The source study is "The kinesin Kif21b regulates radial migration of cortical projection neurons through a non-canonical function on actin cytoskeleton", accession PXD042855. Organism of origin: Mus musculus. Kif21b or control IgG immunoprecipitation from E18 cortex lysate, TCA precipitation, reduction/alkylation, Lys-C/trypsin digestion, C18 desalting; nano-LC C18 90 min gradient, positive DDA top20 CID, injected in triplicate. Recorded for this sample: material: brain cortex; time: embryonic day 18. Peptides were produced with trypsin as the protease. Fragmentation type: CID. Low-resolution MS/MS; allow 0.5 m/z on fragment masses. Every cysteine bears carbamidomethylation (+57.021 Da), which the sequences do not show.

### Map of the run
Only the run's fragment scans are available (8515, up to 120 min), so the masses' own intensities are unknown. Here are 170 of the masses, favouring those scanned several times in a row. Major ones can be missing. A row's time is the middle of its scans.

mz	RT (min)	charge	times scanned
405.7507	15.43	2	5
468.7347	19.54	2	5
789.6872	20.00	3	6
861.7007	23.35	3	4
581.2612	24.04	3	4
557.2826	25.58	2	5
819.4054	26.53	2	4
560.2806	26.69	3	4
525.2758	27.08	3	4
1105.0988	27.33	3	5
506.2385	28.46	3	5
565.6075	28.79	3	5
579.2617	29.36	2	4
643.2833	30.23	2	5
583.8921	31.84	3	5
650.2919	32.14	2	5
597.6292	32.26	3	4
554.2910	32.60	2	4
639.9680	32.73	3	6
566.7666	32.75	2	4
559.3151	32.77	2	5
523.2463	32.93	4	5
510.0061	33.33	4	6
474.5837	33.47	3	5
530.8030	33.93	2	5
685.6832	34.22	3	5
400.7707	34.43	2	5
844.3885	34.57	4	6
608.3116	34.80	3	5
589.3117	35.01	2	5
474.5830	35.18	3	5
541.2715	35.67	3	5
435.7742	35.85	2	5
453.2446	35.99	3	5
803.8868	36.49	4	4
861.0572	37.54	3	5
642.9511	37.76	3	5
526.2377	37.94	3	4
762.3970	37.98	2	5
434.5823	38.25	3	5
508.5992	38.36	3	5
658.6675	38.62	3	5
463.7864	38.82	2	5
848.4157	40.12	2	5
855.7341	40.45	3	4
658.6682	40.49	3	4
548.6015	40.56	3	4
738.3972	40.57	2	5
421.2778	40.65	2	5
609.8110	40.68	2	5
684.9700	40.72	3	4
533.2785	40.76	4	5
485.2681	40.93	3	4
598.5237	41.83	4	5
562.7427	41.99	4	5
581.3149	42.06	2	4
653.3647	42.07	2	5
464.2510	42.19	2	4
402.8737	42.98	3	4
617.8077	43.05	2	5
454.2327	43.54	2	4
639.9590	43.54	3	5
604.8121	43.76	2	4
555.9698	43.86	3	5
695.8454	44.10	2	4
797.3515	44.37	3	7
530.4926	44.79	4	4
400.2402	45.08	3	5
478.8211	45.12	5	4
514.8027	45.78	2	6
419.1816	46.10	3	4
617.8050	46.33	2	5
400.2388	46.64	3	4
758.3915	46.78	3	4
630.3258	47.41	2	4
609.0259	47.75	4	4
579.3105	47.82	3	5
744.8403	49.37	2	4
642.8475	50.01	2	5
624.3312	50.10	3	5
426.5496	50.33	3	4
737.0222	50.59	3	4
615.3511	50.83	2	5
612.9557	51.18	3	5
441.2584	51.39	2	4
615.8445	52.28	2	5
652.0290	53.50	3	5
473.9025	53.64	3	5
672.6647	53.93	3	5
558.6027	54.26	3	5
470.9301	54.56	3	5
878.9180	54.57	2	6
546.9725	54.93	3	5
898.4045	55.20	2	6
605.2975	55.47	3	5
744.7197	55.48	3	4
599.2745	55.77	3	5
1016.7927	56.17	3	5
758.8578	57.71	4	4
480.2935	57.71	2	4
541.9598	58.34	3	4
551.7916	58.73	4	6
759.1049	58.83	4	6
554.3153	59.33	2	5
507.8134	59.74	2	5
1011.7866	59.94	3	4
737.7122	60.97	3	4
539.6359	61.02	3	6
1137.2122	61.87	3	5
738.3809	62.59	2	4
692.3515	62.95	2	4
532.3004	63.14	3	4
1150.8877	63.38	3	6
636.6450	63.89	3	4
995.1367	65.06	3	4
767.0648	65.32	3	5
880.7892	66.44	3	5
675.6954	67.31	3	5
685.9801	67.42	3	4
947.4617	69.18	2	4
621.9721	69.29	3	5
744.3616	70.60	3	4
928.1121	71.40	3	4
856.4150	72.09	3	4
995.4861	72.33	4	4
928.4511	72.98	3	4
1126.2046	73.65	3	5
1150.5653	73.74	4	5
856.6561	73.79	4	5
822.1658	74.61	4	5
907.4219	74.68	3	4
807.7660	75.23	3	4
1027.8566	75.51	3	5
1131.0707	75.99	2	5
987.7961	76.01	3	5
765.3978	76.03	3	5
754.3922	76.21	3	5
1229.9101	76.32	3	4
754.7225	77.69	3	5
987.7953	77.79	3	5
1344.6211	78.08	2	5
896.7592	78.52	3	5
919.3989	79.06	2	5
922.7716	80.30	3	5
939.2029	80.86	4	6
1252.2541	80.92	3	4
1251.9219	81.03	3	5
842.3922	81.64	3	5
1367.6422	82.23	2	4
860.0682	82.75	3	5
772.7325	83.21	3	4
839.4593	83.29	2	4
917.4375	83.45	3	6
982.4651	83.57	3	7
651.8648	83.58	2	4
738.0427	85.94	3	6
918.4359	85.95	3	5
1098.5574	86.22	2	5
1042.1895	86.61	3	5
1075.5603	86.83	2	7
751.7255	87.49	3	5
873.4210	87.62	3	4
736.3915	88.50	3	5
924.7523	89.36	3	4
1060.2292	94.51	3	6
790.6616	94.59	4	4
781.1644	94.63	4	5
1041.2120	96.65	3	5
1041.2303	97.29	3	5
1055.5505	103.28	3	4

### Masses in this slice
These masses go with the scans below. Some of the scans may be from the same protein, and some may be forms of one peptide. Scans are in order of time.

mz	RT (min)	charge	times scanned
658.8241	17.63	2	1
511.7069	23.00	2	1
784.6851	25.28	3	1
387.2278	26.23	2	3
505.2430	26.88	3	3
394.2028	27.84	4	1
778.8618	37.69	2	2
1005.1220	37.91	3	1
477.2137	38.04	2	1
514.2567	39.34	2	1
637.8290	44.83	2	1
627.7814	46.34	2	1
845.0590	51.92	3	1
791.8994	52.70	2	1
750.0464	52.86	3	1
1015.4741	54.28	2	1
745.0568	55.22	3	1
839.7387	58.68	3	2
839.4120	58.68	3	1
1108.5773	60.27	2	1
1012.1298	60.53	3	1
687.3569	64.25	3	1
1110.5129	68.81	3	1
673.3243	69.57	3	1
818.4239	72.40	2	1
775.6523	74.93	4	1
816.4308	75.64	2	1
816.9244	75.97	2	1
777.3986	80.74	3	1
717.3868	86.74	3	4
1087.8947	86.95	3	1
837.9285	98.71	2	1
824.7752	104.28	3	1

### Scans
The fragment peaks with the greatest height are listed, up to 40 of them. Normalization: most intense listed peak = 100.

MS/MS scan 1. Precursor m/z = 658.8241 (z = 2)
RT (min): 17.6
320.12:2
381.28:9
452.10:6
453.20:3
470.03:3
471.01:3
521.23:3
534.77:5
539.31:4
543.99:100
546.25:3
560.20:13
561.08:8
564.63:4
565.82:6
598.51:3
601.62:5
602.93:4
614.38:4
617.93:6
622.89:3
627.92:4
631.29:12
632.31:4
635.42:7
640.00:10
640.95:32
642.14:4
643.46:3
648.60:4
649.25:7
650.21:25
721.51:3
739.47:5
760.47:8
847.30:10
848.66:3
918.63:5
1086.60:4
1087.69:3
Best candidate: ETPAASEAPSSAAK
Estimated probability: 90%
From: Brain acid soluble protein 1 (Basp1, Q91XV3)
Peak identities: 560.20 (y_6); 631.29 (y_7); 760.47 (y_8); 847.30 (y_9); 918.63 (y_10); 1086.60 (y_12); 543.99 (y_12++); 470.03 (b_5); 614.38 (y_7-NH3); 381.28 (b_4-H2O); 452.10 (b_5-H2O); 539.31 (b_6-H2O); 739.47 (b_8-H2O); 632.31 (y_7 M+1); 1087.69 (y_12 M+1)

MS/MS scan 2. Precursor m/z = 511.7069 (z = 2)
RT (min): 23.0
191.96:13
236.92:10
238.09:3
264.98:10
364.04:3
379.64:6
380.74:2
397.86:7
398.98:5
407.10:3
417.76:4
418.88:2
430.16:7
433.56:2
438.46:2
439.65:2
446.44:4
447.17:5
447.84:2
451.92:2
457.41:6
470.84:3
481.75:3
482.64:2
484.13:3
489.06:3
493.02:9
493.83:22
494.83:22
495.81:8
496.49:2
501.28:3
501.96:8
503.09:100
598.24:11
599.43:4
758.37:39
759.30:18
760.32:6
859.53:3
Best candidate: YTCSFCGK
Estimated probability: 65%
From: Large ribosomal subunit protein eL43 (Rpl37a, P61514), if the peptide is right
Peak identities: 364.04 (y_3); 598.24 (y_5); 758.37 (y_6); 379.64 (y_6++); 430.16 (y_7++); 264.98 (b_2); 407.10 (b_3-H2O); 236.92 (a_2); 484.13 (a_4); 599.43 (y_5 M+1); 759.30 (y_6 M+1)

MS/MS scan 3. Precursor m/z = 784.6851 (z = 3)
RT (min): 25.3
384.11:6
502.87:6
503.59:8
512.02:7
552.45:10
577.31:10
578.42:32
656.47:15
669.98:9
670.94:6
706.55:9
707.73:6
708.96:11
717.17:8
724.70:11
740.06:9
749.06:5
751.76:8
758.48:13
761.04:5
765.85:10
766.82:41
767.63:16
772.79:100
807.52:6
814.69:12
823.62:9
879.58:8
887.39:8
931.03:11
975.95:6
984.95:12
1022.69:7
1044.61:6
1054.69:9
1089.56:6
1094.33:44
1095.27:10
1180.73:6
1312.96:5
Best candidate: APNTPASGAN[Deamidated]GDGSMSQTQSGSTVK as its M+1 isotope
Estimated probability: 90%
From: Protease 1 (P15636, Achromobacter lyticus), a common contaminant
Peak identities: 578.42 (y_6); 706.55 (y_7); 807.52 (y_8); 1022.69 (y_10); 512.02 (y_10++); 577.31 (y_11++); 552.45 (b_6); 1054.69 (b_12); 708.96 (b_16++); 772.79 (b_17++); 823.62 (b_18++); 887.39 (b_19++); 931.03 (b_20++); 1180.73 (b_14-H2O); 656.47 (b_15-H2O++); 814.69 (b_18-H2O++); 1044.61 (b_23-H2O++); 1094.33 (b_24-H2O++)

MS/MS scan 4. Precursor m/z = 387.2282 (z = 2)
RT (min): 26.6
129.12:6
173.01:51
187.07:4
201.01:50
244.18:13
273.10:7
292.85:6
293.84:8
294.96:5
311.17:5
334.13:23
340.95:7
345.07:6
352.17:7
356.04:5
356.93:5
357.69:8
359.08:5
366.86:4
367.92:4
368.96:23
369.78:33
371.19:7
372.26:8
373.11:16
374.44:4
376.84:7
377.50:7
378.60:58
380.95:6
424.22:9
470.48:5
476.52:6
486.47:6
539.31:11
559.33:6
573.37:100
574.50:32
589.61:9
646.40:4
Best candidate: unknown

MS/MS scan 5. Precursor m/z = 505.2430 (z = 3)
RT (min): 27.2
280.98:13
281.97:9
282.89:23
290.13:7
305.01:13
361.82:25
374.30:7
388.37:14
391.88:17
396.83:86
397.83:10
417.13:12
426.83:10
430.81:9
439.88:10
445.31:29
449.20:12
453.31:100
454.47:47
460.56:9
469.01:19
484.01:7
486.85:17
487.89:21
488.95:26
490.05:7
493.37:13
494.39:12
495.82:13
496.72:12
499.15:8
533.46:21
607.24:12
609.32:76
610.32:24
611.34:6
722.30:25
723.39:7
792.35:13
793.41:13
Best candidate: GHDSPINAICTNSK
Estimated probability: 99%
From: Kinesin-like protein KIF21B (Kif21b, Q9QXL1)
Peak identities: 449.20 (y_4); 609.32 (y_5); 722.30 (y_6); 793.41 (y_7); 607.24 (b_6); 792.35 (b_8); 396.83 (b_8++); 453.31 (b_9++); 533.46 (b_10++); 499.15 (parent-H2O+++); 610.32 (y_5 M+1); 723.39 (y_6 M+1)

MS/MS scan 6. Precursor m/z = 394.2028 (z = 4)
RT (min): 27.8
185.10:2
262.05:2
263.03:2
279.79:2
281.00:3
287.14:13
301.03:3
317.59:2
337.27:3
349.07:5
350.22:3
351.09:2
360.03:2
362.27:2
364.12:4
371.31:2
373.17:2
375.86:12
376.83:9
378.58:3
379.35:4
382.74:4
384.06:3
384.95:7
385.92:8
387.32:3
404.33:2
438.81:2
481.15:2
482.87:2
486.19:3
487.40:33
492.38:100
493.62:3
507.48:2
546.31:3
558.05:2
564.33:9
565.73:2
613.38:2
Best candidate: no confident match

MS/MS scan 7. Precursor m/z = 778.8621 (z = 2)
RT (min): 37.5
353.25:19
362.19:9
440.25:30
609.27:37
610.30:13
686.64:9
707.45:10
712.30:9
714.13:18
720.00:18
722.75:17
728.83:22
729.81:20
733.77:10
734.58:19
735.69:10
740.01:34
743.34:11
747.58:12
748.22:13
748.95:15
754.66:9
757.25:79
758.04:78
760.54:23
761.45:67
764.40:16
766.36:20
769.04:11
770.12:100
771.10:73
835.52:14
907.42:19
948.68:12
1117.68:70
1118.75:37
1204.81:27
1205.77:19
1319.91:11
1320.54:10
Best candidate: [Carbamyl]-GHDSPINAICTNSK
Estimated probability: 85%
From: Kinesin-like protein KIF21B (Kif21b, Q9QXL1)
Peak identities: 609.27 (y_5); 907.42 (y_8); 1117.68 (y_10); 1204.81 (y_11); 1319.91 (y_12); 353.25 (b_3); 440.25 (b_4); 764.40 (b_7); 835.52 (b_8); 948.68 (b_9); 770.12 (parent-H2O++); 610.30 (y_5 M+1); 1118.75 (y_10 M+1); 1205.77 (y_11 M+1)

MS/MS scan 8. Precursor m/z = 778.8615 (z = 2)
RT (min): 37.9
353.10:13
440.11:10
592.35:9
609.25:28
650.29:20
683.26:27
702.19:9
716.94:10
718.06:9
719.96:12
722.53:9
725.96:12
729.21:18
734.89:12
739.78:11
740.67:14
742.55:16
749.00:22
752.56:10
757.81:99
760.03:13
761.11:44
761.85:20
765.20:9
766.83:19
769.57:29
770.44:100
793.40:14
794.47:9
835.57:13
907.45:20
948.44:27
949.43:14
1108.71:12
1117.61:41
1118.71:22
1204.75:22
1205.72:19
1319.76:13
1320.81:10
Same precursor as scan 7 and at about the same time. The peaks in common include scan 7's b_3, b_4, b_9, y_5, y_8, y_10, y_11 and y_12.
Best candidate: [Carbamyl]-GHDSPINAICTNSK
Estimated probability: 90%
From: Kinesin-like protein KIF21B (Kif21b, Q9QXL1)
Peak identities: 609.25 (y_5); 793.40 (y_7); 907.45 (y_8); 1117.61 (y_10); 1204.75 (y_11); 1319.76 (y_12); 353.10 (b_3); 440.11 (b_4); 650.29 (b_6); 948.44 (b_9); 592.35 (y_5-NH3); 794.47 (y_7 M+1); 949.43 (b_9 M+1); 1118.71 (y_10 M+1); 1205.72 (y_11 M+1); 1320.81 (y_12 M+1)

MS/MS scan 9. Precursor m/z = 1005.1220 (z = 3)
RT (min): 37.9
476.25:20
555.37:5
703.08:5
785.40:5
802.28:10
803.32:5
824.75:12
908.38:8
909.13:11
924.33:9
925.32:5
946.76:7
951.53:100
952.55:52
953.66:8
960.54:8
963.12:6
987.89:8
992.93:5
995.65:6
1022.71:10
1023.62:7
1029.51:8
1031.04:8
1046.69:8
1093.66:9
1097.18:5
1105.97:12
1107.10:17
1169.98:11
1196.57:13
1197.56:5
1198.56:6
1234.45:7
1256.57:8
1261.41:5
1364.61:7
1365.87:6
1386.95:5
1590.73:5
Best candidate: SEGAAEEQPEPAPAPEQ[Deamidated]EAAAPGPAAGGEAPK as its M+1 isotope
Estimated probability: 85%
From: Brain acid soluble protein 1 (Basp1, Q91XV3)
Peak identities: 951.53 (y_11); 476.25 (y_11++); 1093.66 (y_13); 824.75 (y_18++); 909.13 (y_20++); 992.93 (y_22++); 1105.97 (y_24++); 1169.98 (y_25++); 802.28 (b_8); 1196.57 (b_12); 1364.61 (b_14); 1590.73 (b_16); 960.54 (b_19++); 1256.57 (b_27++); 703.08 (y_16-H2O++); 1097.18 (y_24-H2O++); 785.40 (b_8-NH3); 1022.71 (y_12 or b_21-H2O++); 803.32 (b_8 M+1); 952.55 (y_11 M+1); 1197.56 (b_12 M+1)

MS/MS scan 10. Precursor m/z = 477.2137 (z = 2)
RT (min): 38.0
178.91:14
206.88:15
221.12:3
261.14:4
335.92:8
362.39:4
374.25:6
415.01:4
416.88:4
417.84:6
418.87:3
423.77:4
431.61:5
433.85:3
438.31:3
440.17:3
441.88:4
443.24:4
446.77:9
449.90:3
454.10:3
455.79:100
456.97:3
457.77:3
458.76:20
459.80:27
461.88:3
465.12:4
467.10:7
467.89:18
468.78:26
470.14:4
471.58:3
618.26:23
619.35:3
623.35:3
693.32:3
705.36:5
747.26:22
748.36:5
Best candidate: [Carbamyl]-YEDEINK
Estimated probability: 85%
From: Keratin, type II cytoskeletal 2 epidermal (KRT2, P35908, Homo sapiens) (or a close relative), a common contaminant
Peak identities: 261.14 (y_2); 618.26 (y_5); 747.26 (y_6); 206.88 (b_1); 335.92 (b_2); 693.32 (b_5); 178.91 (a_1); 619.35 (y_5 M+1); 748.36 (y_6 M+1)

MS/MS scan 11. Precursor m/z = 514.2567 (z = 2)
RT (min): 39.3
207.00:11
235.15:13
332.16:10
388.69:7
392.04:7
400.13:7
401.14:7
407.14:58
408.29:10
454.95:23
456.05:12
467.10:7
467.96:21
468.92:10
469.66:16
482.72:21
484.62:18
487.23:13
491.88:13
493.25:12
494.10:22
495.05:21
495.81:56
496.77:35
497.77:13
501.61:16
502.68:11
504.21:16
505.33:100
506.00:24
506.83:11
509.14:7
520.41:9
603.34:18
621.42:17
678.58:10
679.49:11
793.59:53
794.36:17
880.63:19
Best candidate: FSDSALPYK
Estimated probability: 98%
From: eIF-2-alpha kinase GCN2 (Eif2ak4, Q9QZ05)
Peak identities: 407.14 (y_3); 520.41 (y_4); 678.58 (y_6); 793.59 (y_7); 880.63 (y_8); 235.15 (b_2); 621.42 (b_6); 332.16 (b_3-H2O); 603.34 (b_6-H2O); 505.33 (parent-H2O++); 408.29 (y_3 M+1)

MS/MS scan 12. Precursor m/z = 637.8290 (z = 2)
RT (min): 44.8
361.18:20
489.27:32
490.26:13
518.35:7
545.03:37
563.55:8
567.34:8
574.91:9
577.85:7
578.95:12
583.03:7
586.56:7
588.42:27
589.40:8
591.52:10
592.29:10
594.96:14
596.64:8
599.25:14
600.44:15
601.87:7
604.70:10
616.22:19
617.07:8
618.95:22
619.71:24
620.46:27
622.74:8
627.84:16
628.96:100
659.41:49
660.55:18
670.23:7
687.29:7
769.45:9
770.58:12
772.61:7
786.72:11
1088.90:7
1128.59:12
Best candidate: DASDNLAVQTLK
Estimated probability: 99%
From: eIF-2-alpha kinase GCN2 (Eif2ak4, Q9QZ05)
Peak identities: 489.27 (y_4); 588.42 (y_5); 659.41 (y_6); 772.61 (y_7); 545.03 (y_10++); 616.22 (b_6); 687.29 (b_7); 1128.59 (b_11); 599.25 (b_6-NH3); 670.23 (b_7-NH3); 361.18 (y_3 or a_4); 628.96 (parent-H2O++); 490.26 (y_4 M+1); 589.40 (y_5 M+1); 617.07 (b_6 M+1); 660.55 (y_6 M+1)

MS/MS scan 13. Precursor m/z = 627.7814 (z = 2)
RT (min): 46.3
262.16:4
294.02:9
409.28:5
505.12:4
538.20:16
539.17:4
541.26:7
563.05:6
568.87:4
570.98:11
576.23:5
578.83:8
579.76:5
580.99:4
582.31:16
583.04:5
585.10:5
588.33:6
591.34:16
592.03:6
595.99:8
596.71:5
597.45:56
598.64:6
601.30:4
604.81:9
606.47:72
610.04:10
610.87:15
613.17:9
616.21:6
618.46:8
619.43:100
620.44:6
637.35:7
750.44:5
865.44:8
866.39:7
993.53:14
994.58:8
Best candidate: [Carbamyl]-SMQDLVEDFK
Estimated probability: 80%
From: Keratin, type II cytoskeletal 2 oral (Krt76, Q3UV17) (or a close relative), a common contaminant, if the peptide is right
Peak identities: 294.02 (y_2); 409.28 (y_3); 538.20 (y_4); 637.35 (y_5); 750.44 (y_6); 865.44 (y_7); 993.53 (y_8); 262.16 (b_2); 505.12 (b_4); 601.30 (b_5-NH3); 539.17 (y_4 M+1); 994.58 (y_8 M+1)

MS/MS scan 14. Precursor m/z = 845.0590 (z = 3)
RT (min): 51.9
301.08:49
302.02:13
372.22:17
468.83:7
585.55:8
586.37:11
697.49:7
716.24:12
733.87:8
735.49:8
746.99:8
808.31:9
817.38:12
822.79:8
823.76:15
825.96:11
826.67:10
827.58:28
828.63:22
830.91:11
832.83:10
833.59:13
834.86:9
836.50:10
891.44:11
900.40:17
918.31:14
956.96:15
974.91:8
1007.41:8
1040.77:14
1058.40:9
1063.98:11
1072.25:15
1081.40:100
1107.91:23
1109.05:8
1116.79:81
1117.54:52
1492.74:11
Best candidate: EEM[Oxidation]SQLTGQ[Deamidated]NSGDVNVEINVAPGK
Estimated probability: 30%
Alternatives: EEM[Oxidation]SQLTGQN[Deamidated]SGDVNVEINVAPGK (30%); EEM[Oxidation]SQLTGQNSGDVN[Deamidated]VEINVAPGK (25%)
Too few site-determining ions to place the modification firmly.
From: Keratin, type I cytoskeletal 9 (KRT9, P35527, Homo sapiens) (or a close relative), a common contaminant
Peak identities (first sequence): 301.08 (y_3); 372.22 (y_4); 585.55 (y_6); 827.58 (y_8); 1040.77 (y_10); 900.40 (y_18++); 956.96 (y_19++); 918.31 (b_17++); 974.91 (b_18++); 1081.40 (b_20++); 1116.79 (b_21++); 891.44 (y_18-H2O++); 716.24 (b_6-H2O); 817.38 (b_7-H2O)

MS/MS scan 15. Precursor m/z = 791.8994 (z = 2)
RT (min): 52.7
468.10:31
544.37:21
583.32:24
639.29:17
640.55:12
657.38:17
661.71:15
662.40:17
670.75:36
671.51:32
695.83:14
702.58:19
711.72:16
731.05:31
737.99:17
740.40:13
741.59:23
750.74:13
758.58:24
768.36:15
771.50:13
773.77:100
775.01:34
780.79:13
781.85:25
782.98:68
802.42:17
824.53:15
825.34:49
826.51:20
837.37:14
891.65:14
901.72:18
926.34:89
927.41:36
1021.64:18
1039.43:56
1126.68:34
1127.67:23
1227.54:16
Best candidate: LEITSLTNQDYASK
Estimated probability: 99%
From: eIF-2-alpha kinase GCN2 (Eif2ak4, Q9QZ05)
Peak identities: 468.10 (y_4); 583.32 (y_5); 825.34 (y_7); 926.34 (y_8); 1039.43 (y_9); 1126.68 (y_10); 1227.54 (y_11); 670.75 (y_12++); 544.37 (b_5); 657.38 (b_6); 758.58 (b_7); 639.29 (b_6-H2O); 740.40 (b_7-H2O); 782.98 (parent-H2O++); 826.51 (y_7 M+1); 927.41 (y_8 M+1); 1127.67 (y_10 M+1)

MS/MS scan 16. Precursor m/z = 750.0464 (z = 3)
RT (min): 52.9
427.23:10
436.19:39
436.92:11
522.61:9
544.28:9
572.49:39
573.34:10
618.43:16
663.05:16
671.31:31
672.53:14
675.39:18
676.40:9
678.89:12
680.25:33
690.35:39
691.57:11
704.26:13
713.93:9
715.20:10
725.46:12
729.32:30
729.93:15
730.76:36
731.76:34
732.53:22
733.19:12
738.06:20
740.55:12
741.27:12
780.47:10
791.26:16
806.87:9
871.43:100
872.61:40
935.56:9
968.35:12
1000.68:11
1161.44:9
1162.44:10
Best candidate: DVVM[Oxidation]TQTP[Oxidation]ASVSEPVGGTVTIK
Estimated probability: 35%
Peak identities: 618.43 (y_6); 675.39 (y_7); 871.43 (y_9); 436.19 (y_9++); 1000.68 (y_10); 729.32 (y_15++); 968.35 (y_19++); 690.35 (b_6); 791.26 (b_7); 1161.44 (b_11); 738.06 (b_14++); 572.49 (b_11-H2O++); 680.25 (b_13-H2O++); 806.87 (b_16-H2O++); 935.56 (b_19-H2O++); 676.40 (y_7 M+1); 872.61 (y_9 M+1)

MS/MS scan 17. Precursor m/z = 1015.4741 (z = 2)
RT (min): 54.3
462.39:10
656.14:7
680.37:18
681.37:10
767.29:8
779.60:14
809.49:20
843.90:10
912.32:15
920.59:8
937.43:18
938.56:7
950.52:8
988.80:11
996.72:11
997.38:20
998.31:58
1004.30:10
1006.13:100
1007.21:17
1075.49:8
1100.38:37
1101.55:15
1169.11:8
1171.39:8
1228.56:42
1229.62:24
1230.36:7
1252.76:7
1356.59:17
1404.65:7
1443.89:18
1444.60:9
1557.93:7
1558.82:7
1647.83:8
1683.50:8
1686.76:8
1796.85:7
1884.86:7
Best candidate: Q[Deamidated]TIENSQGAYQEAFDISK
Estimated probability: 80%
Alternatives: QTIENSQGAYQEAFDISK as its M+1 isotope (20%)
The extra dalton could be deamidation or an isotope peak.
From: 14-3-3 protein theta (Ywhaq, P68254)
Peak identities (first sequence): 462.39 (y_4); 680.37 (y_6); 809.49 (y_7); 937.43 (y_8); 1100.38 (y_9); 1171.39 (y_10); 1228.56 (y_11); 1356.59 (y_12); 1443.89 (y_13); 1557.93 (y_14); 779.60 (y_14++); 1686.76 (y_15); 843.90 (y_15++); 1683.50 (b_15); 1796.85 (b_16); 920.59 (y_8-NH3); 656.14 (b_6-H2O); 912.32 (b_9-H2O); 1075.49 (b_10-H2O); 1404.65 (b_13-NH3); 1006.13 (parent-H2O++); 681.37 (y_6 M+1); 938.56 (y_8 M+1); 1101.55 (y_9 M+1); 1229.62 (y_11 M+1); 1558.82 (y_14 M+1)

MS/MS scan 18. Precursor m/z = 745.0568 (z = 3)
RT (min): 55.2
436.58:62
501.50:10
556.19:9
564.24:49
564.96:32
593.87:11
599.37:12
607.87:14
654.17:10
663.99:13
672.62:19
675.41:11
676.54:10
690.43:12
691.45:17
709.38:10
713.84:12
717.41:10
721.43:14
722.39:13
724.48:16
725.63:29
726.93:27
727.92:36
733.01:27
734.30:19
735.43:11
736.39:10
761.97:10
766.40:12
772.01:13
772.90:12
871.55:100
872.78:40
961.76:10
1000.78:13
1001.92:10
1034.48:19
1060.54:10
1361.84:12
Best candidate: DVVM[Oxidation]TQTPASVSEPVGGTVTIK as its M+1 isotope
Estimated probability: 90%
Peak identities: 675.41 (y_7); 871.55 (y_9); 436.58 (y_9++); 1000.78 (y_10); 593.87 (y_12++); 772.01 (y_16++); 690.43 (b_6); 1361.84 (b_13); 564.24 (b_11-H2O++); 1001.92 (y_10 M+1)

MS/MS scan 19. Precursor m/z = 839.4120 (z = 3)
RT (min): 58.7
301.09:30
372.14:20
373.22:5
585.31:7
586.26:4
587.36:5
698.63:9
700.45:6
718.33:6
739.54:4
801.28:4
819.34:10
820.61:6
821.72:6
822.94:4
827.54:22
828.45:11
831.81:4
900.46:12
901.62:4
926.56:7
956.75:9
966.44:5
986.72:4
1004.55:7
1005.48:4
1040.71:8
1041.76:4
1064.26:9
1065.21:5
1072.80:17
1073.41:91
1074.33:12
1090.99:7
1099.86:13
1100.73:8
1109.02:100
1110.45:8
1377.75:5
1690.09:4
Best candidate: EEMSQLTGQNSGDVNVEINVAPGK
Estimated probability: 99%
From: Keratin, type I cytoskeletal 9 (KRT9, P35527, Homo sapiens) (or a close relative), a common contaminant
Peak identities: 301.09 (y_3); 585.31 (y_6); 698.63 (y_7); 827.54 (y_8); 926.56 (y_9); 1040.71 (y_10); 956.75 (y_19++); 718.33 (b_6); 819.34 (b_7); 1004.55 (b_9); 1377.75 (b_13); 966.44 (b_18++); 1073.41 (b_20++); 587.36 (b_5-H2O); 801.28 (b_7-H2O); 1099.86 (b_21-H2O++); 372.14 (y_4 or b_3-H2O); 1064.26 (y_21++ or b_20-H2O++); 828.45 (y_8 M+1); 1005.48 (b_9 M+1); 1041.76 (y_10 M+1)

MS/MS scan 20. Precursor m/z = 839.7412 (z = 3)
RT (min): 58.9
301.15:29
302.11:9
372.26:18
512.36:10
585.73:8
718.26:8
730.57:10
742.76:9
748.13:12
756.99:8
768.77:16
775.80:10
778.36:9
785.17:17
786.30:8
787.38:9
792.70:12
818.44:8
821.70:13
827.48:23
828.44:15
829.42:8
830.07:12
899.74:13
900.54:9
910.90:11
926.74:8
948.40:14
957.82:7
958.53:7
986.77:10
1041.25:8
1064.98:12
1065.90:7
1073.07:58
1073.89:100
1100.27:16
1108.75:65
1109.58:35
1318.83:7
Best candidate: EEMSQLTGQNSGDVNVEINVAPGK as its M+1 isotope
Estimated probability: 85%
From: Keratin, type I cytoskeletal 9 (KRT9, P35527, Homo sapiens) (or a close relative), a common contaminant
Peak identities: 301.15 (y_3); 372.26 (y_4); 827.48 (y_8); 926.74 (y_9); 756.99 (y_15++); 899.74 (y_18++); 718.26 (b_6); 1073.07 (b_20++); 1108.75 (b_21++); 748.13 (y_15-H2O++); 828.44 (y_8 M+1)

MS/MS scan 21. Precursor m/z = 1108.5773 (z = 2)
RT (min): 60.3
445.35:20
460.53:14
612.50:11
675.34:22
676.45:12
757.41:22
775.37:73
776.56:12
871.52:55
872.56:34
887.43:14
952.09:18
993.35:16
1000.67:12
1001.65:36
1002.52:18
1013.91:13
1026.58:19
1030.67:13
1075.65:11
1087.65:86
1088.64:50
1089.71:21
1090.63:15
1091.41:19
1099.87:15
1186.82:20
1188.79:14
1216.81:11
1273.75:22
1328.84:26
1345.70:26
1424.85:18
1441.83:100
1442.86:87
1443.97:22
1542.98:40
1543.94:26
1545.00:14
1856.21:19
Best candidate: DVVMTQTPASVSEPVGGTVTIK
Estimated probability: 99%
Peak identities: 460.53 (y_4); 675.34 (y_7); 871.52 (y_9); 1000.67 (y_10); 1087.65 (y_11); 1186.82 (y_12); 1273.75 (y_13); 1441.83 (y_15); 1542.98 (y_16); 952.09 (y_19++); 1001.65 (y_20++); 445.35 (b_4); 775.37 (b_7); 1030.67 (b_10); 1216.81 (b_12); 1345.70 (b_13); 1856.21 (b_19); 757.41 (b_7-H2O); 1424.85 (y_15-NH3 or b_14-H2O); 1099.87 (parent-H2O++); 676.45 (y_7 M+1); 776.56 (b_7 M+1); 1088.64 (y_11 M+1); 1442.86 (y_15 M+1); 1543.94 (y_16 M+1)

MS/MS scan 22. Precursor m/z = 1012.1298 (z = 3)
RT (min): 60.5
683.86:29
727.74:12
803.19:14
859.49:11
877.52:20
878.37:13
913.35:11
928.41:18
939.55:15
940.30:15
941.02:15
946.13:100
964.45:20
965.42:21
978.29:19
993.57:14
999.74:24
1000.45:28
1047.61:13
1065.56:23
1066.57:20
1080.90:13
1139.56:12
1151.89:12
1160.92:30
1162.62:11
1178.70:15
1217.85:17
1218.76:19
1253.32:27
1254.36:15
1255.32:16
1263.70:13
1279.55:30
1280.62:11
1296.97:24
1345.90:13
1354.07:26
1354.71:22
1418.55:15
Best candidate: TPQNSADCTYN[Deamidated]LSSTLTLTSTQYNSHK as its M+1 isotope
Estimated probability: 10%
Alternatives: TPQ[Deamidated]NSADCTYN[Deamidated]LSSTLTLTSTQYNSHK (10%); TPQ[Deamidated]NSADCTYNLSSTLTLTSTQYN[Deamidated]SHK (10%); TPQ[Deamidated]NSADCTYNLSSTLTLTSTQ[Deamidated]YNSHK (10%)
Peak identities (first sequence): 877.52 (y_7); 964.45 (y_8); 1065.56 (y_9); 1178.70 (y_10); 1279.55 (y_11); 1080.90 (y_19++); 1160.92 (y_20++); 1296.97 (y_23++); 1354.07 (y_24++); 1418.55 (y_25++); 946.13 (y_25+++); 978.29 (y_26+++); 928.41 (b_17++); 1253.32 (b_11 or y_22++); 878.37 (y_7 M+1); 1280.62 (y_11 M+1)

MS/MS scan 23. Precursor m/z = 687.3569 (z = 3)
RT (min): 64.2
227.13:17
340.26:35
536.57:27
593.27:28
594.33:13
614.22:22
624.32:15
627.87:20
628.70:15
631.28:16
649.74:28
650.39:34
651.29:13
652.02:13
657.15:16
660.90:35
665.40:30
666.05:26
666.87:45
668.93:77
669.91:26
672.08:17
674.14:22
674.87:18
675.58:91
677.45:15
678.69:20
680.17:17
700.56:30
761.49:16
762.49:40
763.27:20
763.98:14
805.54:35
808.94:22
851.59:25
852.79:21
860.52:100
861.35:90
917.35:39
Best candidate: LILPVGPAGGNQM[Oxidation]LEQYDK as its M+1 isotope
Estimated probability: 35%
From: Protein-L-isoaspartate(D-aspartate) O-methyltransferase (Pcmt1, P23506), if the peptide is right
Peak identities: 649.74 (y_11++); 762.49 (y_14++); 860.52 (y_16++); 917.35 (y_17++); 227.13 (b_2); 340.26 (b_3); 536.57 (b_5); 761.49 (b_8); 851.59 (y_16-H2O++); 808.94 (b_16-H2O++)

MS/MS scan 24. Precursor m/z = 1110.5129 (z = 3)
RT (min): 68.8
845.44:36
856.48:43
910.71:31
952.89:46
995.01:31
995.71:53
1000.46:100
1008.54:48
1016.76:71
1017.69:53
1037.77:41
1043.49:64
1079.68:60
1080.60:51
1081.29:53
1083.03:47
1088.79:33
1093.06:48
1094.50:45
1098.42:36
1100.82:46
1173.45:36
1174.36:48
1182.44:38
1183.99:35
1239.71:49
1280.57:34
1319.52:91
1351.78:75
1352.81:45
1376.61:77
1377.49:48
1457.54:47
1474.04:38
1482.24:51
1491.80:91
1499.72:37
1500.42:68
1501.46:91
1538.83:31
Best candidate: EAESCDCLQGFQ[Deamidated]LTHSLGGGTGSGM[Oxidation]GTLLISK as its M+1 isotope
Estimated probability: 50%
Alternatives: EAESCDCLQ[Deamidated]GFQLTHSLGGGTGSGM[Oxidation]GTLLISK as its M+1 isotope (35%)
From: Tubulin beta-5 chain (Tubb5, P99024) (or a close relative)
Peak identities (first sequence): 1079.68 (y_11); 1351.78 (y_15); 1016.76 (y_21++); 1319.52 (y_26++); 1376.61 (y_27++); 1500.42 (y_29++); 1491.80 (b_29++); 1080.60 (y_11 M+1); 1352.81 (y_15 M+1)

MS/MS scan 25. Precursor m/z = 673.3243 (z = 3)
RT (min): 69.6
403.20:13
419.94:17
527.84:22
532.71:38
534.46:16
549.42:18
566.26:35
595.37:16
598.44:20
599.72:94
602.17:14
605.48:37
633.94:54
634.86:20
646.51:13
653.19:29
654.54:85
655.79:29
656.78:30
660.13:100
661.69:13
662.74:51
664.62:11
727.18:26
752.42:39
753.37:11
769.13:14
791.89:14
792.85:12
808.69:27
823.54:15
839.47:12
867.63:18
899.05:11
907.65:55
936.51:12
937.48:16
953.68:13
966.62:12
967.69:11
Best candidate: unassigned

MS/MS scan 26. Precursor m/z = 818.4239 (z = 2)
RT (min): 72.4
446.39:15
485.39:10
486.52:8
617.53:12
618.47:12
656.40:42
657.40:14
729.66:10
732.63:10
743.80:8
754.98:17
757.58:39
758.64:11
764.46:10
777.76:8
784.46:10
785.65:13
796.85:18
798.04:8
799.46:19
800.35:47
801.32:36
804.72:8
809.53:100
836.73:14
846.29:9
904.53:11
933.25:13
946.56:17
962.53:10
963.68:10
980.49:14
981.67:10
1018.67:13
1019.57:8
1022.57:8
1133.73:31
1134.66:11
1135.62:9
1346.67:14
Best candidate: VW[Trp->Kynurenin]NVDNFTPIGEIK
Estimated probability: 85%
From: Kinesin-like protein KIF21B (Kif21b, Q9QXL1)
Peak identities: 446.39 (y_4); 656.40 (y_6); 757.58 (y_7); 904.53 (y_8); 1018.67 (y_9); 1133.73 (y_10); 1346.67 (y_12); 618.47 (b_5); 732.63 (b_6); 980.49 (b_8); 485.39 (b_4-H2O); 962.53 (b_8-H2O); 809.53 (parent-H2O++); 657.40 (y_6 M+1); 758.64 (y_7 M+1); 981.67 (b_8 M+1); 1019.57 (y_9 M+1); 1134.66 (y_10 M+1)

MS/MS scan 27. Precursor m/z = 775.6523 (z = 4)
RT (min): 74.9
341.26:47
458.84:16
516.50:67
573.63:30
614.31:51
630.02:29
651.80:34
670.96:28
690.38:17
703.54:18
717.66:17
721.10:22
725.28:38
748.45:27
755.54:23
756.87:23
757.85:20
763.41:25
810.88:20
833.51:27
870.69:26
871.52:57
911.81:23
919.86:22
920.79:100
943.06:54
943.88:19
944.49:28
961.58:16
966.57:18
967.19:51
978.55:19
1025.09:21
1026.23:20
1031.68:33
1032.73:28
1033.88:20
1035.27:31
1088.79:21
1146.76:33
Best candidate: AVSTKSATQASGGLVGLFLVSPCSSGVLEFAG as its M+2 isotope
Estimated probability: 55%
From: Bridging integrator 2 (Bin2, A0A5F8MQ05), if the peptide is right
Peak identities: 1146.76 (b_13); 944.49 (b_20++); 341.26 (b_4-H2O)

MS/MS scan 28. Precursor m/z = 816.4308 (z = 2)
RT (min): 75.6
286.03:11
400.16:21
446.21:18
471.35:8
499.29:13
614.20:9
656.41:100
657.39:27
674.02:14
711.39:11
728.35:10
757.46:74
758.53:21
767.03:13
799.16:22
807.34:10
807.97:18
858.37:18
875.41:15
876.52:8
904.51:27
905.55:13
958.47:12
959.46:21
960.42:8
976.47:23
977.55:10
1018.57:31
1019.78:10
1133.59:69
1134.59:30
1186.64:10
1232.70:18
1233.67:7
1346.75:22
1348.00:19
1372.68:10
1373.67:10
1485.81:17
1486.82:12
Relative to scan 26, the neutral mass is about 3.99 Da lighter. Shared peaks include that scan's y_4, y_6, y_7, y_8, y_9, y_10 and y_12. Moved by the same mass: scan 26's b_5 to 614.20, b_6 to 728.35, b_8 to 976.47.
Best candidate: VWNVDNFTPIGEIK
Estimated probability: 99%
From: Kinesin-like protein KIF21B (Kif21b, Q9QXL1)
Peak identities: 446.21 (y_4); 656.41 (y_6); 757.46 (y_7); 904.51 (y_8); 1018.57 (y_9); 1133.59 (y_10); 1232.70 (y_11); 1346.75 (y_12); 674.02 (y_12++); 767.03 (y_13++); 286.03 (b_2); 400.16 (b_3); 499.29 (b_4); 614.20 (b_5); 728.35 (b_6); 875.41 (b_7); 976.47 (b_8); 1186.64 (b_10); 1372.68 (b_12); 1485.81 (b_13); 711.39 (b_6-NH3); 858.37 (b_7-NH3); 958.47 (b_8-H2O); 959.46 (b_8-NH3); 471.35 (a_4); 807.34 (parent-H2O++); 657.39 (y_6 M+1); 758.53 (y_7 M+1); 876.52 (b_7 M+1); 905.55 (y_8 M+1); 960.42 (b_8-NH3 M+1); 977.55 (b_8 M+1); 1134.59 (y_10 M+1); 1233.67 (y_11 M+1); 1373.67 (b_12 M+1); 1486.82 (b_13 M+1)

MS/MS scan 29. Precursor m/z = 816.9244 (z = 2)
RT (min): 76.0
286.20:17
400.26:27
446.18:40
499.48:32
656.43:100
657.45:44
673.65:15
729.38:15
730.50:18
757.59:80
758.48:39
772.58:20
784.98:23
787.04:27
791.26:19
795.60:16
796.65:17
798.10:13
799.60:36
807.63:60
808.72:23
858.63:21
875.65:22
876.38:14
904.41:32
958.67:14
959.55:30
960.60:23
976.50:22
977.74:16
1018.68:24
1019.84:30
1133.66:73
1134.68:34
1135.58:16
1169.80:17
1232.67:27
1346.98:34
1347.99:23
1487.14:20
Best candidate: VWNVDNFTPIGEIK as its M+1 isotope
Estimated probability: 85%
From: Kinesin-like protein KIF21B (Kif21b, Q9QXL1)
Peak identities: 446.18 (y_4); 656.43 (y_6); 757.59 (y_7); 904.41 (y_8); 1018.68 (y_9); 1133.66 (y_10); 1232.67 (y_11); 1346.98 (y_12); 286.20 (b_2); 400.26 (b_3); 499.48 (b_4); 875.65 (b_7); 976.50 (b_8); 958.67 (b_8-H2O); 959.55 (b_8-NH3); 807.63 (parent-H2O++); 657.45 (y_6 M+1); 758.48 (y_7 M+1); 960.60 (b_8-NH3 M+1); 1134.68 (y_10 M+1); 1347.99 (y_12 M+1)

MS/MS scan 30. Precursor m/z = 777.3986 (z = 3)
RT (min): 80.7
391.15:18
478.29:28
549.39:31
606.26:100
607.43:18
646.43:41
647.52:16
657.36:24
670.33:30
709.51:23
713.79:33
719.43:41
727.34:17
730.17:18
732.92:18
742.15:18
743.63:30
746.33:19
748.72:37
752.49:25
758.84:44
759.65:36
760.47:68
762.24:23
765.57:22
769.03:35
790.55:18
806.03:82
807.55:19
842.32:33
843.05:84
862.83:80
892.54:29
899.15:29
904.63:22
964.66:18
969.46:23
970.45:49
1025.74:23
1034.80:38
Best candidate: NFSAIINPPQACILAIGASEDK as its M+1 isotope
Estimated probability: 70%
Alternatives: NFSAIINPPQ[Deamidated]ACILAIGASEDK (5%)
From: Dihydrolipoyllysine-residue acetyltransferase component of pyruvate dehydrogenase complex, mitochondrial (Dlat, Q8BMF4), if the peptide is right
Peak identities (first sequence): 391.15 (y_3); 478.29 (y_4); 549.39 (y_5); 606.26 (y_6); 719.43 (y_7); 790.55 (y_8); 842.32 (y_16++); 899.15 (y_17++); 646.43 (b_6); 760.47 (b_7); 657.36 (b_12++); 713.79 (b_13++); 806.03 (b_15++); 862.83 (b_16++); 970.45 (b_19++); 1025.74 (b_20-H2O++ or y_20-H2O++); 1034.80 (y_20++ or b_20++); 607.43 (y_6 M+1); 647.52 (b_6 M+1)

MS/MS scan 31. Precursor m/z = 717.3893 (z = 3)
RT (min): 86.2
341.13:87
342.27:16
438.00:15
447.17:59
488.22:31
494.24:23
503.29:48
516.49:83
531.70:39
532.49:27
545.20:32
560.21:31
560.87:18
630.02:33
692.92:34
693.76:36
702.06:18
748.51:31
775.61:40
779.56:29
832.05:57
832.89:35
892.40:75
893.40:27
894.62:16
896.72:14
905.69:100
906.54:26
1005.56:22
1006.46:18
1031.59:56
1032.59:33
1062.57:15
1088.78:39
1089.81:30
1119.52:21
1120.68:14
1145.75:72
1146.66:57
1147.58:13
Best candidate: PTCPPPELLGGPSVFIFPPK
Estimated probability: 90%
Peak identities: 341.13 (y_3); 488.22 (y_4); 748.51 (y_6); 1031.59 (y_9); 516.49 (y_9++); 1088.78 (y_10); 545.20 (y_10++); 1145.75 (y_11); 630.02 (y_12++); 779.56 (b_7); 892.40 (b_8); 1005.56 (b_9); 1062.57 (b_10); 531.70 (b_10++); 1119.52 (b_11); 560.21 (b_11++); 702.06 (b_14++); 775.61 (b_15++); 832.05 (b_16++); 905.69 (b_17++); 692.92 (b_14-H2O++); 896.72 (y_17++ or b_17-H2O++); 893.40 (b_8 M+1); 1006.46 (b_9 M+1); 1032.59 (y_9 M+1); 1089.81 (y_10 M+1); 1120.68 (b_11 M+1); 1146.66 (y_11 M+1)

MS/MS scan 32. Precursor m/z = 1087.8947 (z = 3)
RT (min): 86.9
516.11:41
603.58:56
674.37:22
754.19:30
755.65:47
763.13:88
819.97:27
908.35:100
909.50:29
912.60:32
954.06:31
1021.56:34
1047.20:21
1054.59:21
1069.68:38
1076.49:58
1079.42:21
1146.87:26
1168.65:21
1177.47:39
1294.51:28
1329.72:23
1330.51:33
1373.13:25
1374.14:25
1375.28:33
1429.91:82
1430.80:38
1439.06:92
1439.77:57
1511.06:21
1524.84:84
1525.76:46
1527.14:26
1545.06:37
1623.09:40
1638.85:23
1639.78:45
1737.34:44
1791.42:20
Best candidate: TVAIPSGESQINQ[Deamidated]IALNPTGTFLYAASGNAVR
Estimated probability: 25%
Alternatives: TVAIPSGESQIN[Deamidated]QIALNPTGTFLYAASGNAVR (20%); TVAIPSGESQINQIALNPTGTFLYAASGNAVR as its M+1 isotope (20%); TVAIPSGESQ[Deamidated]INQIALNPTGTFLYAASGNAVR (10%)
From: Kinesin-like protein KIF21A (Kif21a, Q9QXL2), if the peptide is right
Peak identities (first sequence): 516.11 (y_5); 603.58 (y_6); 674.37 (y_7); 908.35 (y_9); 1021.56 (y_10); 1168.65 (y_11); 1524.84 (y_15); 763.13 (y_15++); 1638.85 (y_16); 819.97 (y_16++); 1146.87 (y_22++); 1439.06 (y_28++); 1439.77 (b_14); 1511.06 (b_15); 1177.47 (b_23++); 1294.51 (b_25++); 1330.51 (b_26++); 1374.14 (b_27++); 909.50 (y_9 M+1); 1525.76 (y_15 M+1)

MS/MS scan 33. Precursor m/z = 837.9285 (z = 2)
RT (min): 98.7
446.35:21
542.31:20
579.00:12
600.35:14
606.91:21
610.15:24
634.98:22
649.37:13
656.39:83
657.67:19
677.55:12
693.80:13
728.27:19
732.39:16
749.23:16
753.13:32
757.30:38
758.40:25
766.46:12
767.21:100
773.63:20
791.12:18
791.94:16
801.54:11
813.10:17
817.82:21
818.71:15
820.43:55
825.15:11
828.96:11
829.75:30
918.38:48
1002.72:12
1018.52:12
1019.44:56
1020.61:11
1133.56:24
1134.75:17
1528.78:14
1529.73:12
Relative to scan 28, this peptide measures about 43.00 Da heavier. The peaks in common include that scan's y_4, y_6, y_7, y_9, y_10 and y_13++. Shifted by that mass: scan 28's b_7 to 918.38, b_8 to 1019.44, b_13 to 1528.78.
Best candidate: [Carbamyl]-VWNVDNFTPIGEIK
Estimated probability: 90%
From: Kinesin-like protein KIF21B (Kif21b, Q9QXL1)
Peak identities: 446.35 (y_4); 656.39 (y_6); 757.30 (y_7); 1018.52 (y_9); 1133.56 (y_10); 767.21 (y_13++); 918.38 (b_7); 1019.44 (b_8); 1528.78 (b_13); 542.31 (b_4 or y_5-NH3); 828.96 (parent-H2O++); 829.75 (parent-NH3++); 1020.61 (b_8 M+1); 1134.75 (y_10 M+1); 1529.73 (b_13 M+1)

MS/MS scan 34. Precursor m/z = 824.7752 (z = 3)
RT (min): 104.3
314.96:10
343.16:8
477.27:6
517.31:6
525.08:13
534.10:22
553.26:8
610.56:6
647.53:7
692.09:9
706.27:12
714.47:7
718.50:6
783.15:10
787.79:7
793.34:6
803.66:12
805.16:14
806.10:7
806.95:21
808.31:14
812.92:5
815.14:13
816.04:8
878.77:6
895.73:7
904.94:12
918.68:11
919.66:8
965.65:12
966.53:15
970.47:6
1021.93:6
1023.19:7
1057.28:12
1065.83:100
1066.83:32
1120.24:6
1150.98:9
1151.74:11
Best candidate: [Carbamyl]-EGISINCGLLALGNVISALGDKSK
Estimated probability: 35%
From: Kinesin-like protein KIF21A (Kif21a, Q9QXL2), if the peptide is right
Peak identities: 477.27 (y_4); 647.53 (y_6); 718.50 (y_7); 918.68 (y_9); 965.65 (y_19++); 1021.93 (y_20++); 1065.83 (y_21++); 1150.98 (y_23++); 343.16 (b_3); 1120.24 (b_22++); 517.31 (y_5-NH3); 534.10 (y_5 or y_16+++); 919.66 (y_9 M+1)

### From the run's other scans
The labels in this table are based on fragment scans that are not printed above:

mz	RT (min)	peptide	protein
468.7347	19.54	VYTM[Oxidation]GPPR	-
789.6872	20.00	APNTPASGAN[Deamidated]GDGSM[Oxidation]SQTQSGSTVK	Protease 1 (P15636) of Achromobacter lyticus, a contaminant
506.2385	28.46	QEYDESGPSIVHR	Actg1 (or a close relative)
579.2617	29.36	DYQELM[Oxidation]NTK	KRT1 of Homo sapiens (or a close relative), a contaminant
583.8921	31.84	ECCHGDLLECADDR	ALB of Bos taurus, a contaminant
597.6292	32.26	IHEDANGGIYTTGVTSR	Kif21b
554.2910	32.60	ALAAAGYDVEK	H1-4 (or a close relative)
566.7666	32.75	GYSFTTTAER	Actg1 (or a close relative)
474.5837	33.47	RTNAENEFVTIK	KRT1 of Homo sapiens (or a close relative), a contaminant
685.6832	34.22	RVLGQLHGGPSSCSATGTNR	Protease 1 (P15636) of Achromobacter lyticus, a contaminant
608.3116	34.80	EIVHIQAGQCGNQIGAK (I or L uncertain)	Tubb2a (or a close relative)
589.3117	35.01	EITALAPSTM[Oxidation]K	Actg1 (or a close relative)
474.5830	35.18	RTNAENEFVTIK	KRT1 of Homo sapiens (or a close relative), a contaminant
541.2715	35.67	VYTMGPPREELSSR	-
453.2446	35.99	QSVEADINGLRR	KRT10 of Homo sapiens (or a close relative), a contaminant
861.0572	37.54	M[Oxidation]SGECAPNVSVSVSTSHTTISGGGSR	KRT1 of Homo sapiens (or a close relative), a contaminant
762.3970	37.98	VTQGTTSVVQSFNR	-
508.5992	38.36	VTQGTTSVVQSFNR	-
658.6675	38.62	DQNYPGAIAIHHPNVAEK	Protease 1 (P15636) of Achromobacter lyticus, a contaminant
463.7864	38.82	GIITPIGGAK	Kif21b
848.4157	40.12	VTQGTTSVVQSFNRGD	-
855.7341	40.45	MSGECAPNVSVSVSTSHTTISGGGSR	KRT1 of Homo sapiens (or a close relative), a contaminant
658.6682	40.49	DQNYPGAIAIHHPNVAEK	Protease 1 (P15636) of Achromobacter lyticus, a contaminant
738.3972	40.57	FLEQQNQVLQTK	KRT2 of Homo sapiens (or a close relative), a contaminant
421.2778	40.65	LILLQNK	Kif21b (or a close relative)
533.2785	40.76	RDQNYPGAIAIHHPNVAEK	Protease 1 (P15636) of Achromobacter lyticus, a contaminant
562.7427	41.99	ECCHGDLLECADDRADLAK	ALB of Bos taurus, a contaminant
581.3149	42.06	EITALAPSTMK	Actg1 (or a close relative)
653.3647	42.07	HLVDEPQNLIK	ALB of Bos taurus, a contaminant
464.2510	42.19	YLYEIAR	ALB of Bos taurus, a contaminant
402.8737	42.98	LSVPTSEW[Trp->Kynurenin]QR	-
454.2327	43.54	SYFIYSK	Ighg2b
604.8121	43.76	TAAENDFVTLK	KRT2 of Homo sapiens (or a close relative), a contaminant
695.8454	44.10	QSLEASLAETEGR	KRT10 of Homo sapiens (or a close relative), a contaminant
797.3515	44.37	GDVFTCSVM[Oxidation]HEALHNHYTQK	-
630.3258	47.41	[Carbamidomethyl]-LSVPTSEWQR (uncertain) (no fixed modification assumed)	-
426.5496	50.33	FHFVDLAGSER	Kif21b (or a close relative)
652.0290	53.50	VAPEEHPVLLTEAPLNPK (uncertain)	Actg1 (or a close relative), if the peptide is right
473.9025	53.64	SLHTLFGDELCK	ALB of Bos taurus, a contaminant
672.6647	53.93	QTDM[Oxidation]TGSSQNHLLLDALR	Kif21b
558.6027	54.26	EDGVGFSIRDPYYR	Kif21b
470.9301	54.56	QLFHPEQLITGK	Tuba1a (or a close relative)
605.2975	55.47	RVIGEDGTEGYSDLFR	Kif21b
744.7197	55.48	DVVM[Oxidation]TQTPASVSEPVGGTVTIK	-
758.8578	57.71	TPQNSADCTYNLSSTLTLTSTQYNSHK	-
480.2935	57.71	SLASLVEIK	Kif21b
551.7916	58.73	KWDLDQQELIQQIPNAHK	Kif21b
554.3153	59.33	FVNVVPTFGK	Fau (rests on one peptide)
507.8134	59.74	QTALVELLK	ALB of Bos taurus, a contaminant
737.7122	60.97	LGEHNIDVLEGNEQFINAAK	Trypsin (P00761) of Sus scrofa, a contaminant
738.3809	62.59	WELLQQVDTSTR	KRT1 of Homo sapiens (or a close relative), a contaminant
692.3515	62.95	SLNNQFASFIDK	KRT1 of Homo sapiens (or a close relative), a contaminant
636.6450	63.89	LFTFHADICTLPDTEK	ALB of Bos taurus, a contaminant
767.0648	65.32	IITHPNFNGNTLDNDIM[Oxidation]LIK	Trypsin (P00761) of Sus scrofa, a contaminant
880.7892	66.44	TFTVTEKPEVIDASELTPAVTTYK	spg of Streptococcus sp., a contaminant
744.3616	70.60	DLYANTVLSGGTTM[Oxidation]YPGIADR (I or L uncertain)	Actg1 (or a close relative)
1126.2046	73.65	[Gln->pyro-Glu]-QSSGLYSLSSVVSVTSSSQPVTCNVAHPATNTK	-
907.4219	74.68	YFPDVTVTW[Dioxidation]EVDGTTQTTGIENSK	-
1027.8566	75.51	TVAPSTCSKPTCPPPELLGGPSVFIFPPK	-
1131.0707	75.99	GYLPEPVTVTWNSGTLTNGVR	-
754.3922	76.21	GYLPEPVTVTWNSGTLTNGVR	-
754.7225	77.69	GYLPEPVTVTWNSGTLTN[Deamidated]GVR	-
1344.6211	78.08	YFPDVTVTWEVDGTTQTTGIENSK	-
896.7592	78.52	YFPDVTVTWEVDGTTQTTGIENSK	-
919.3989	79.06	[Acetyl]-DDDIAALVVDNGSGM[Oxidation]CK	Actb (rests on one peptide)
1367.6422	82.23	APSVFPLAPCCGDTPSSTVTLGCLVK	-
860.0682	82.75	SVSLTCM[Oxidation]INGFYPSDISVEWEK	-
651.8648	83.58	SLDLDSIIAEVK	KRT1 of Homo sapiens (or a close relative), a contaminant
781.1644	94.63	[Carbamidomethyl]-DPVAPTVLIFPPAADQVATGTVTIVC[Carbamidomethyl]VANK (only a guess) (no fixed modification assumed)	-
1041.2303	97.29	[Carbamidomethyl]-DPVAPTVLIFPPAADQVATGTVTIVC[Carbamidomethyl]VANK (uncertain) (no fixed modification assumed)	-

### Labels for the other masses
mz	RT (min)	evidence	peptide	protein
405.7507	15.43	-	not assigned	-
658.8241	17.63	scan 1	ETPAASEAPSSAAK	Basp1
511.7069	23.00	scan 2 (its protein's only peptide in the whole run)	YTCSFCGK (uncertain)	Rpl37a, if the peptide is right (rests on one peptide)
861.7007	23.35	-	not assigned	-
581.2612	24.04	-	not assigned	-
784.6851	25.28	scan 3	APNTPASGAN[Deamidated]GDGSMSQTQSGSTVK as its M+1 isotope	Protease 1 (P15636) of Achromobacter lyticus, a contaminant
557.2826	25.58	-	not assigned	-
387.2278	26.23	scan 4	not assigned	-
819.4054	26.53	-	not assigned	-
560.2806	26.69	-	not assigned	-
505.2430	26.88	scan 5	GHDSPINAICTNSK	Kif21b
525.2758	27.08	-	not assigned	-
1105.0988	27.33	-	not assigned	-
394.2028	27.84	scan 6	not assigned	-
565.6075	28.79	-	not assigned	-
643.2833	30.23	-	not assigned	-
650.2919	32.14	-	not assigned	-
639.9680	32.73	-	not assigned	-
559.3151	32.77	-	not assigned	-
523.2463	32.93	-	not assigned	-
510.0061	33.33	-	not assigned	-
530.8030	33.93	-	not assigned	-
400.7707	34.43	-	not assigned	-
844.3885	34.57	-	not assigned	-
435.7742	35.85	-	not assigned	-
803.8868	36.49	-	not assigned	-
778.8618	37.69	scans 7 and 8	[Carbamyl]-GHDSPINAICTNSK	Kif21b
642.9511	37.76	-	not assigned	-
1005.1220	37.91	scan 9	SEGAAEEQPEPAPAPEQ[Deamidated]EAAAPGPAAGGEAPK as its M+1 isotope	Basp1
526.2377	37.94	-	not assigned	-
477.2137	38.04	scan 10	[Carbamyl]-YEDEINK	KRT2 of Homo sapiens (or a close relative), a contaminant
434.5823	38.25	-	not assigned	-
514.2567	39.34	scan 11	FSDSALPYK	Eif2ak4
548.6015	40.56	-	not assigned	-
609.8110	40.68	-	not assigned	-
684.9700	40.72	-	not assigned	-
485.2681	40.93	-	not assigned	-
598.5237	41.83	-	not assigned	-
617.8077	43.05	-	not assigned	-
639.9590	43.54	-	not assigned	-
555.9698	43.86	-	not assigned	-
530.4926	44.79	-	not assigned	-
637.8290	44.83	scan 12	DASDNLAVQTLK	Eif2ak4
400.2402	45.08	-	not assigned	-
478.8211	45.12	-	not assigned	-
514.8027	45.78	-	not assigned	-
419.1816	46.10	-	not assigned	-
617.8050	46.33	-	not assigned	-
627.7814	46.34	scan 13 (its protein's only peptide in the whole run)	[Carbamyl]-SMQDLVEDFK (uncertain)	Krt76 (or a close relative), a contaminant, if the peptide is right (rests on one peptide)
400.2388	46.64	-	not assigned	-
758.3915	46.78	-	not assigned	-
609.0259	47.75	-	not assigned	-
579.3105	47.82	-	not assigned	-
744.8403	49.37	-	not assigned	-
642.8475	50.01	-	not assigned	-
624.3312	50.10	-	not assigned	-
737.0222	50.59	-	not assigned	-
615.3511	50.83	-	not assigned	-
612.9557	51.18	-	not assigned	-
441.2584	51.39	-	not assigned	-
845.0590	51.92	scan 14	EEM[Oxidation]SQLTGQ[Deamidated]NSGDVNVEINVAPGK (site uncertain)	KRT9 of Homo sapiens (or a close relative), a contaminant
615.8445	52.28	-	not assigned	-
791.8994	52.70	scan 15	LEITSLTNQDYASK	Eif2ak4
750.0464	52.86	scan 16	DVVM[Oxidation]TQTP[Oxidation]ASVSEPVGGTVTIK (only a guess)	-
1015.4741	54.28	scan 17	Q[Deamidated]TIENSQGAYQEAFDISK (uncertain)	Ywhaq
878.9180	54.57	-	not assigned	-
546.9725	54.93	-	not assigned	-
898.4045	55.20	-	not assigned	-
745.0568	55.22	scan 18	DVVM[Oxidation]TQTPASVSEPVGGTVTIK as its M+1 isotope	-
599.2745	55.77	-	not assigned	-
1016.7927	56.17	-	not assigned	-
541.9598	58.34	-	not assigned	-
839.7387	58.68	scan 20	EEMSQLTGQNSGDVNVEINVAPGK as its M+1 isotope	KRT9 of Homo sapiens (or a close relative), a contaminant
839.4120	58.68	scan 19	EEMSQLTGQNSGDVNVEINVAPGK	KRT9 of Homo sapiens (or a close relative), a contaminant
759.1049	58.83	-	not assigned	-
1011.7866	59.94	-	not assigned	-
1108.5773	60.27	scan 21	DVVMTQTPASVSEPVGGTVTIK	-
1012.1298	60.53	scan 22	TPQNSADCTYN[Deamidated]LSSTLTLTSTQYNSHK as its M+1 isotope (only a guess)	-
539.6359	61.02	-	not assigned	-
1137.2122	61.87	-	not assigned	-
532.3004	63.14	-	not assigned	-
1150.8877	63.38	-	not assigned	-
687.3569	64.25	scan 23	LILPVGPAGGNQM[Oxidation]LEQYDK as its M+1 isotope (only a guess)	Pcmt1, if the peptide is right
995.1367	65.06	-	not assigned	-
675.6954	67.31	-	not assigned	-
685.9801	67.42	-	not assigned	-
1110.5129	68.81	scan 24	EAESCDCLQGFQ[Deamidated]LTHSLGGGTGSGM[Oxidation]GTLLISK as its M+1 isotope (uncertain)	Tubb5 (or a close relative)
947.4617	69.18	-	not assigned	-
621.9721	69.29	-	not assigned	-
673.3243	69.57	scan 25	not assigned	-
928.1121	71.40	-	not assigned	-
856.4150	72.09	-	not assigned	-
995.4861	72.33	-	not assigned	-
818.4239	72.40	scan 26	VW[Trp->Kynurenin]NVDNFTPIGEIK	Kif21b
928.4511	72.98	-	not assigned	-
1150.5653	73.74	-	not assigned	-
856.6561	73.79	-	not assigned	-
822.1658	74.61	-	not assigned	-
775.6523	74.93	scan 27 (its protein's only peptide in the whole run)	AVSTKSATQASGGLVGLFLVSPCSSGVLEFAG as its M+2 isotope (uncertain)	Bin2, if the peptide is right (rests on one peptide)
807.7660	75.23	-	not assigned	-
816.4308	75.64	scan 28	VWNVDNFTPIGEIK	Kif21b
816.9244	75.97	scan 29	VWNVDNFTPIGEIK as its M+1 isotope	Kif21b
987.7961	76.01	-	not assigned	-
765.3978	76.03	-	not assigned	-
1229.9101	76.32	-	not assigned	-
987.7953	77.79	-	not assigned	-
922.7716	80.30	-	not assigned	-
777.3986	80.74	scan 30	NFSAIINPPQACILAIGASEDK as its M+1 isotope (uncertain)	Dlat, if the peptide is right
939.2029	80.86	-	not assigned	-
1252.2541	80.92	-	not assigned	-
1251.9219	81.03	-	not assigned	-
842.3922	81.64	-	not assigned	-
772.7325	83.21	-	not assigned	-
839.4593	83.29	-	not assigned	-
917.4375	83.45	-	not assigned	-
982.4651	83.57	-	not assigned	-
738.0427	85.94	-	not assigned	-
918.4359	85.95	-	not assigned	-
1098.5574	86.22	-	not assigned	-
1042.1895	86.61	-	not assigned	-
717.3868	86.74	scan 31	PTCPPPELLGGPSVFIFPPK	-
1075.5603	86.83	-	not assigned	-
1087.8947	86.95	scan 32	TVAIPSGESQINQ[Deamidated]IALNPTGTFLYAASGNAVR (only a guess)	Kif21a, if the peptide is right
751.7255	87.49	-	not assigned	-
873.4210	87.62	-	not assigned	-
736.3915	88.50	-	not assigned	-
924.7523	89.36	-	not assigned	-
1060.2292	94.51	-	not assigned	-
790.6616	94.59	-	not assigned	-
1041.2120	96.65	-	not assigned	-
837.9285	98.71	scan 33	[Carbamyl]-VWNVDNFTPIGEIK	Kif21b
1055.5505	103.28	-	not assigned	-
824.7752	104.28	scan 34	[Carbamyl]-EGISINCGLLALGNVISALGDKSK (only a guess)	Kif21a, if the peptide is right

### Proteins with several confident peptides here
- Scans 1 and 9: 2 peptides of Brain acid soluble protein 1 (Basp1, Q91XV3). These scans cover residues 92-123 and 182-195 of its 226 residues.
- Scans 5, 7, 8, 26, 28, 29 and 33: 2 peptides of Kinesin-like protein KIF21B (Kif21b, Q9QXL1). These scans cover residues 1573-1600 of its 1668 residues.
- Scans 11, 12 and 15: 3 peptides of eIF-2-alpha kinase GCN2 (Eif2ak4, Q9QZ05). These scans cover residues 201-214, 465-473 and 1501-1512 of its 1648 residues.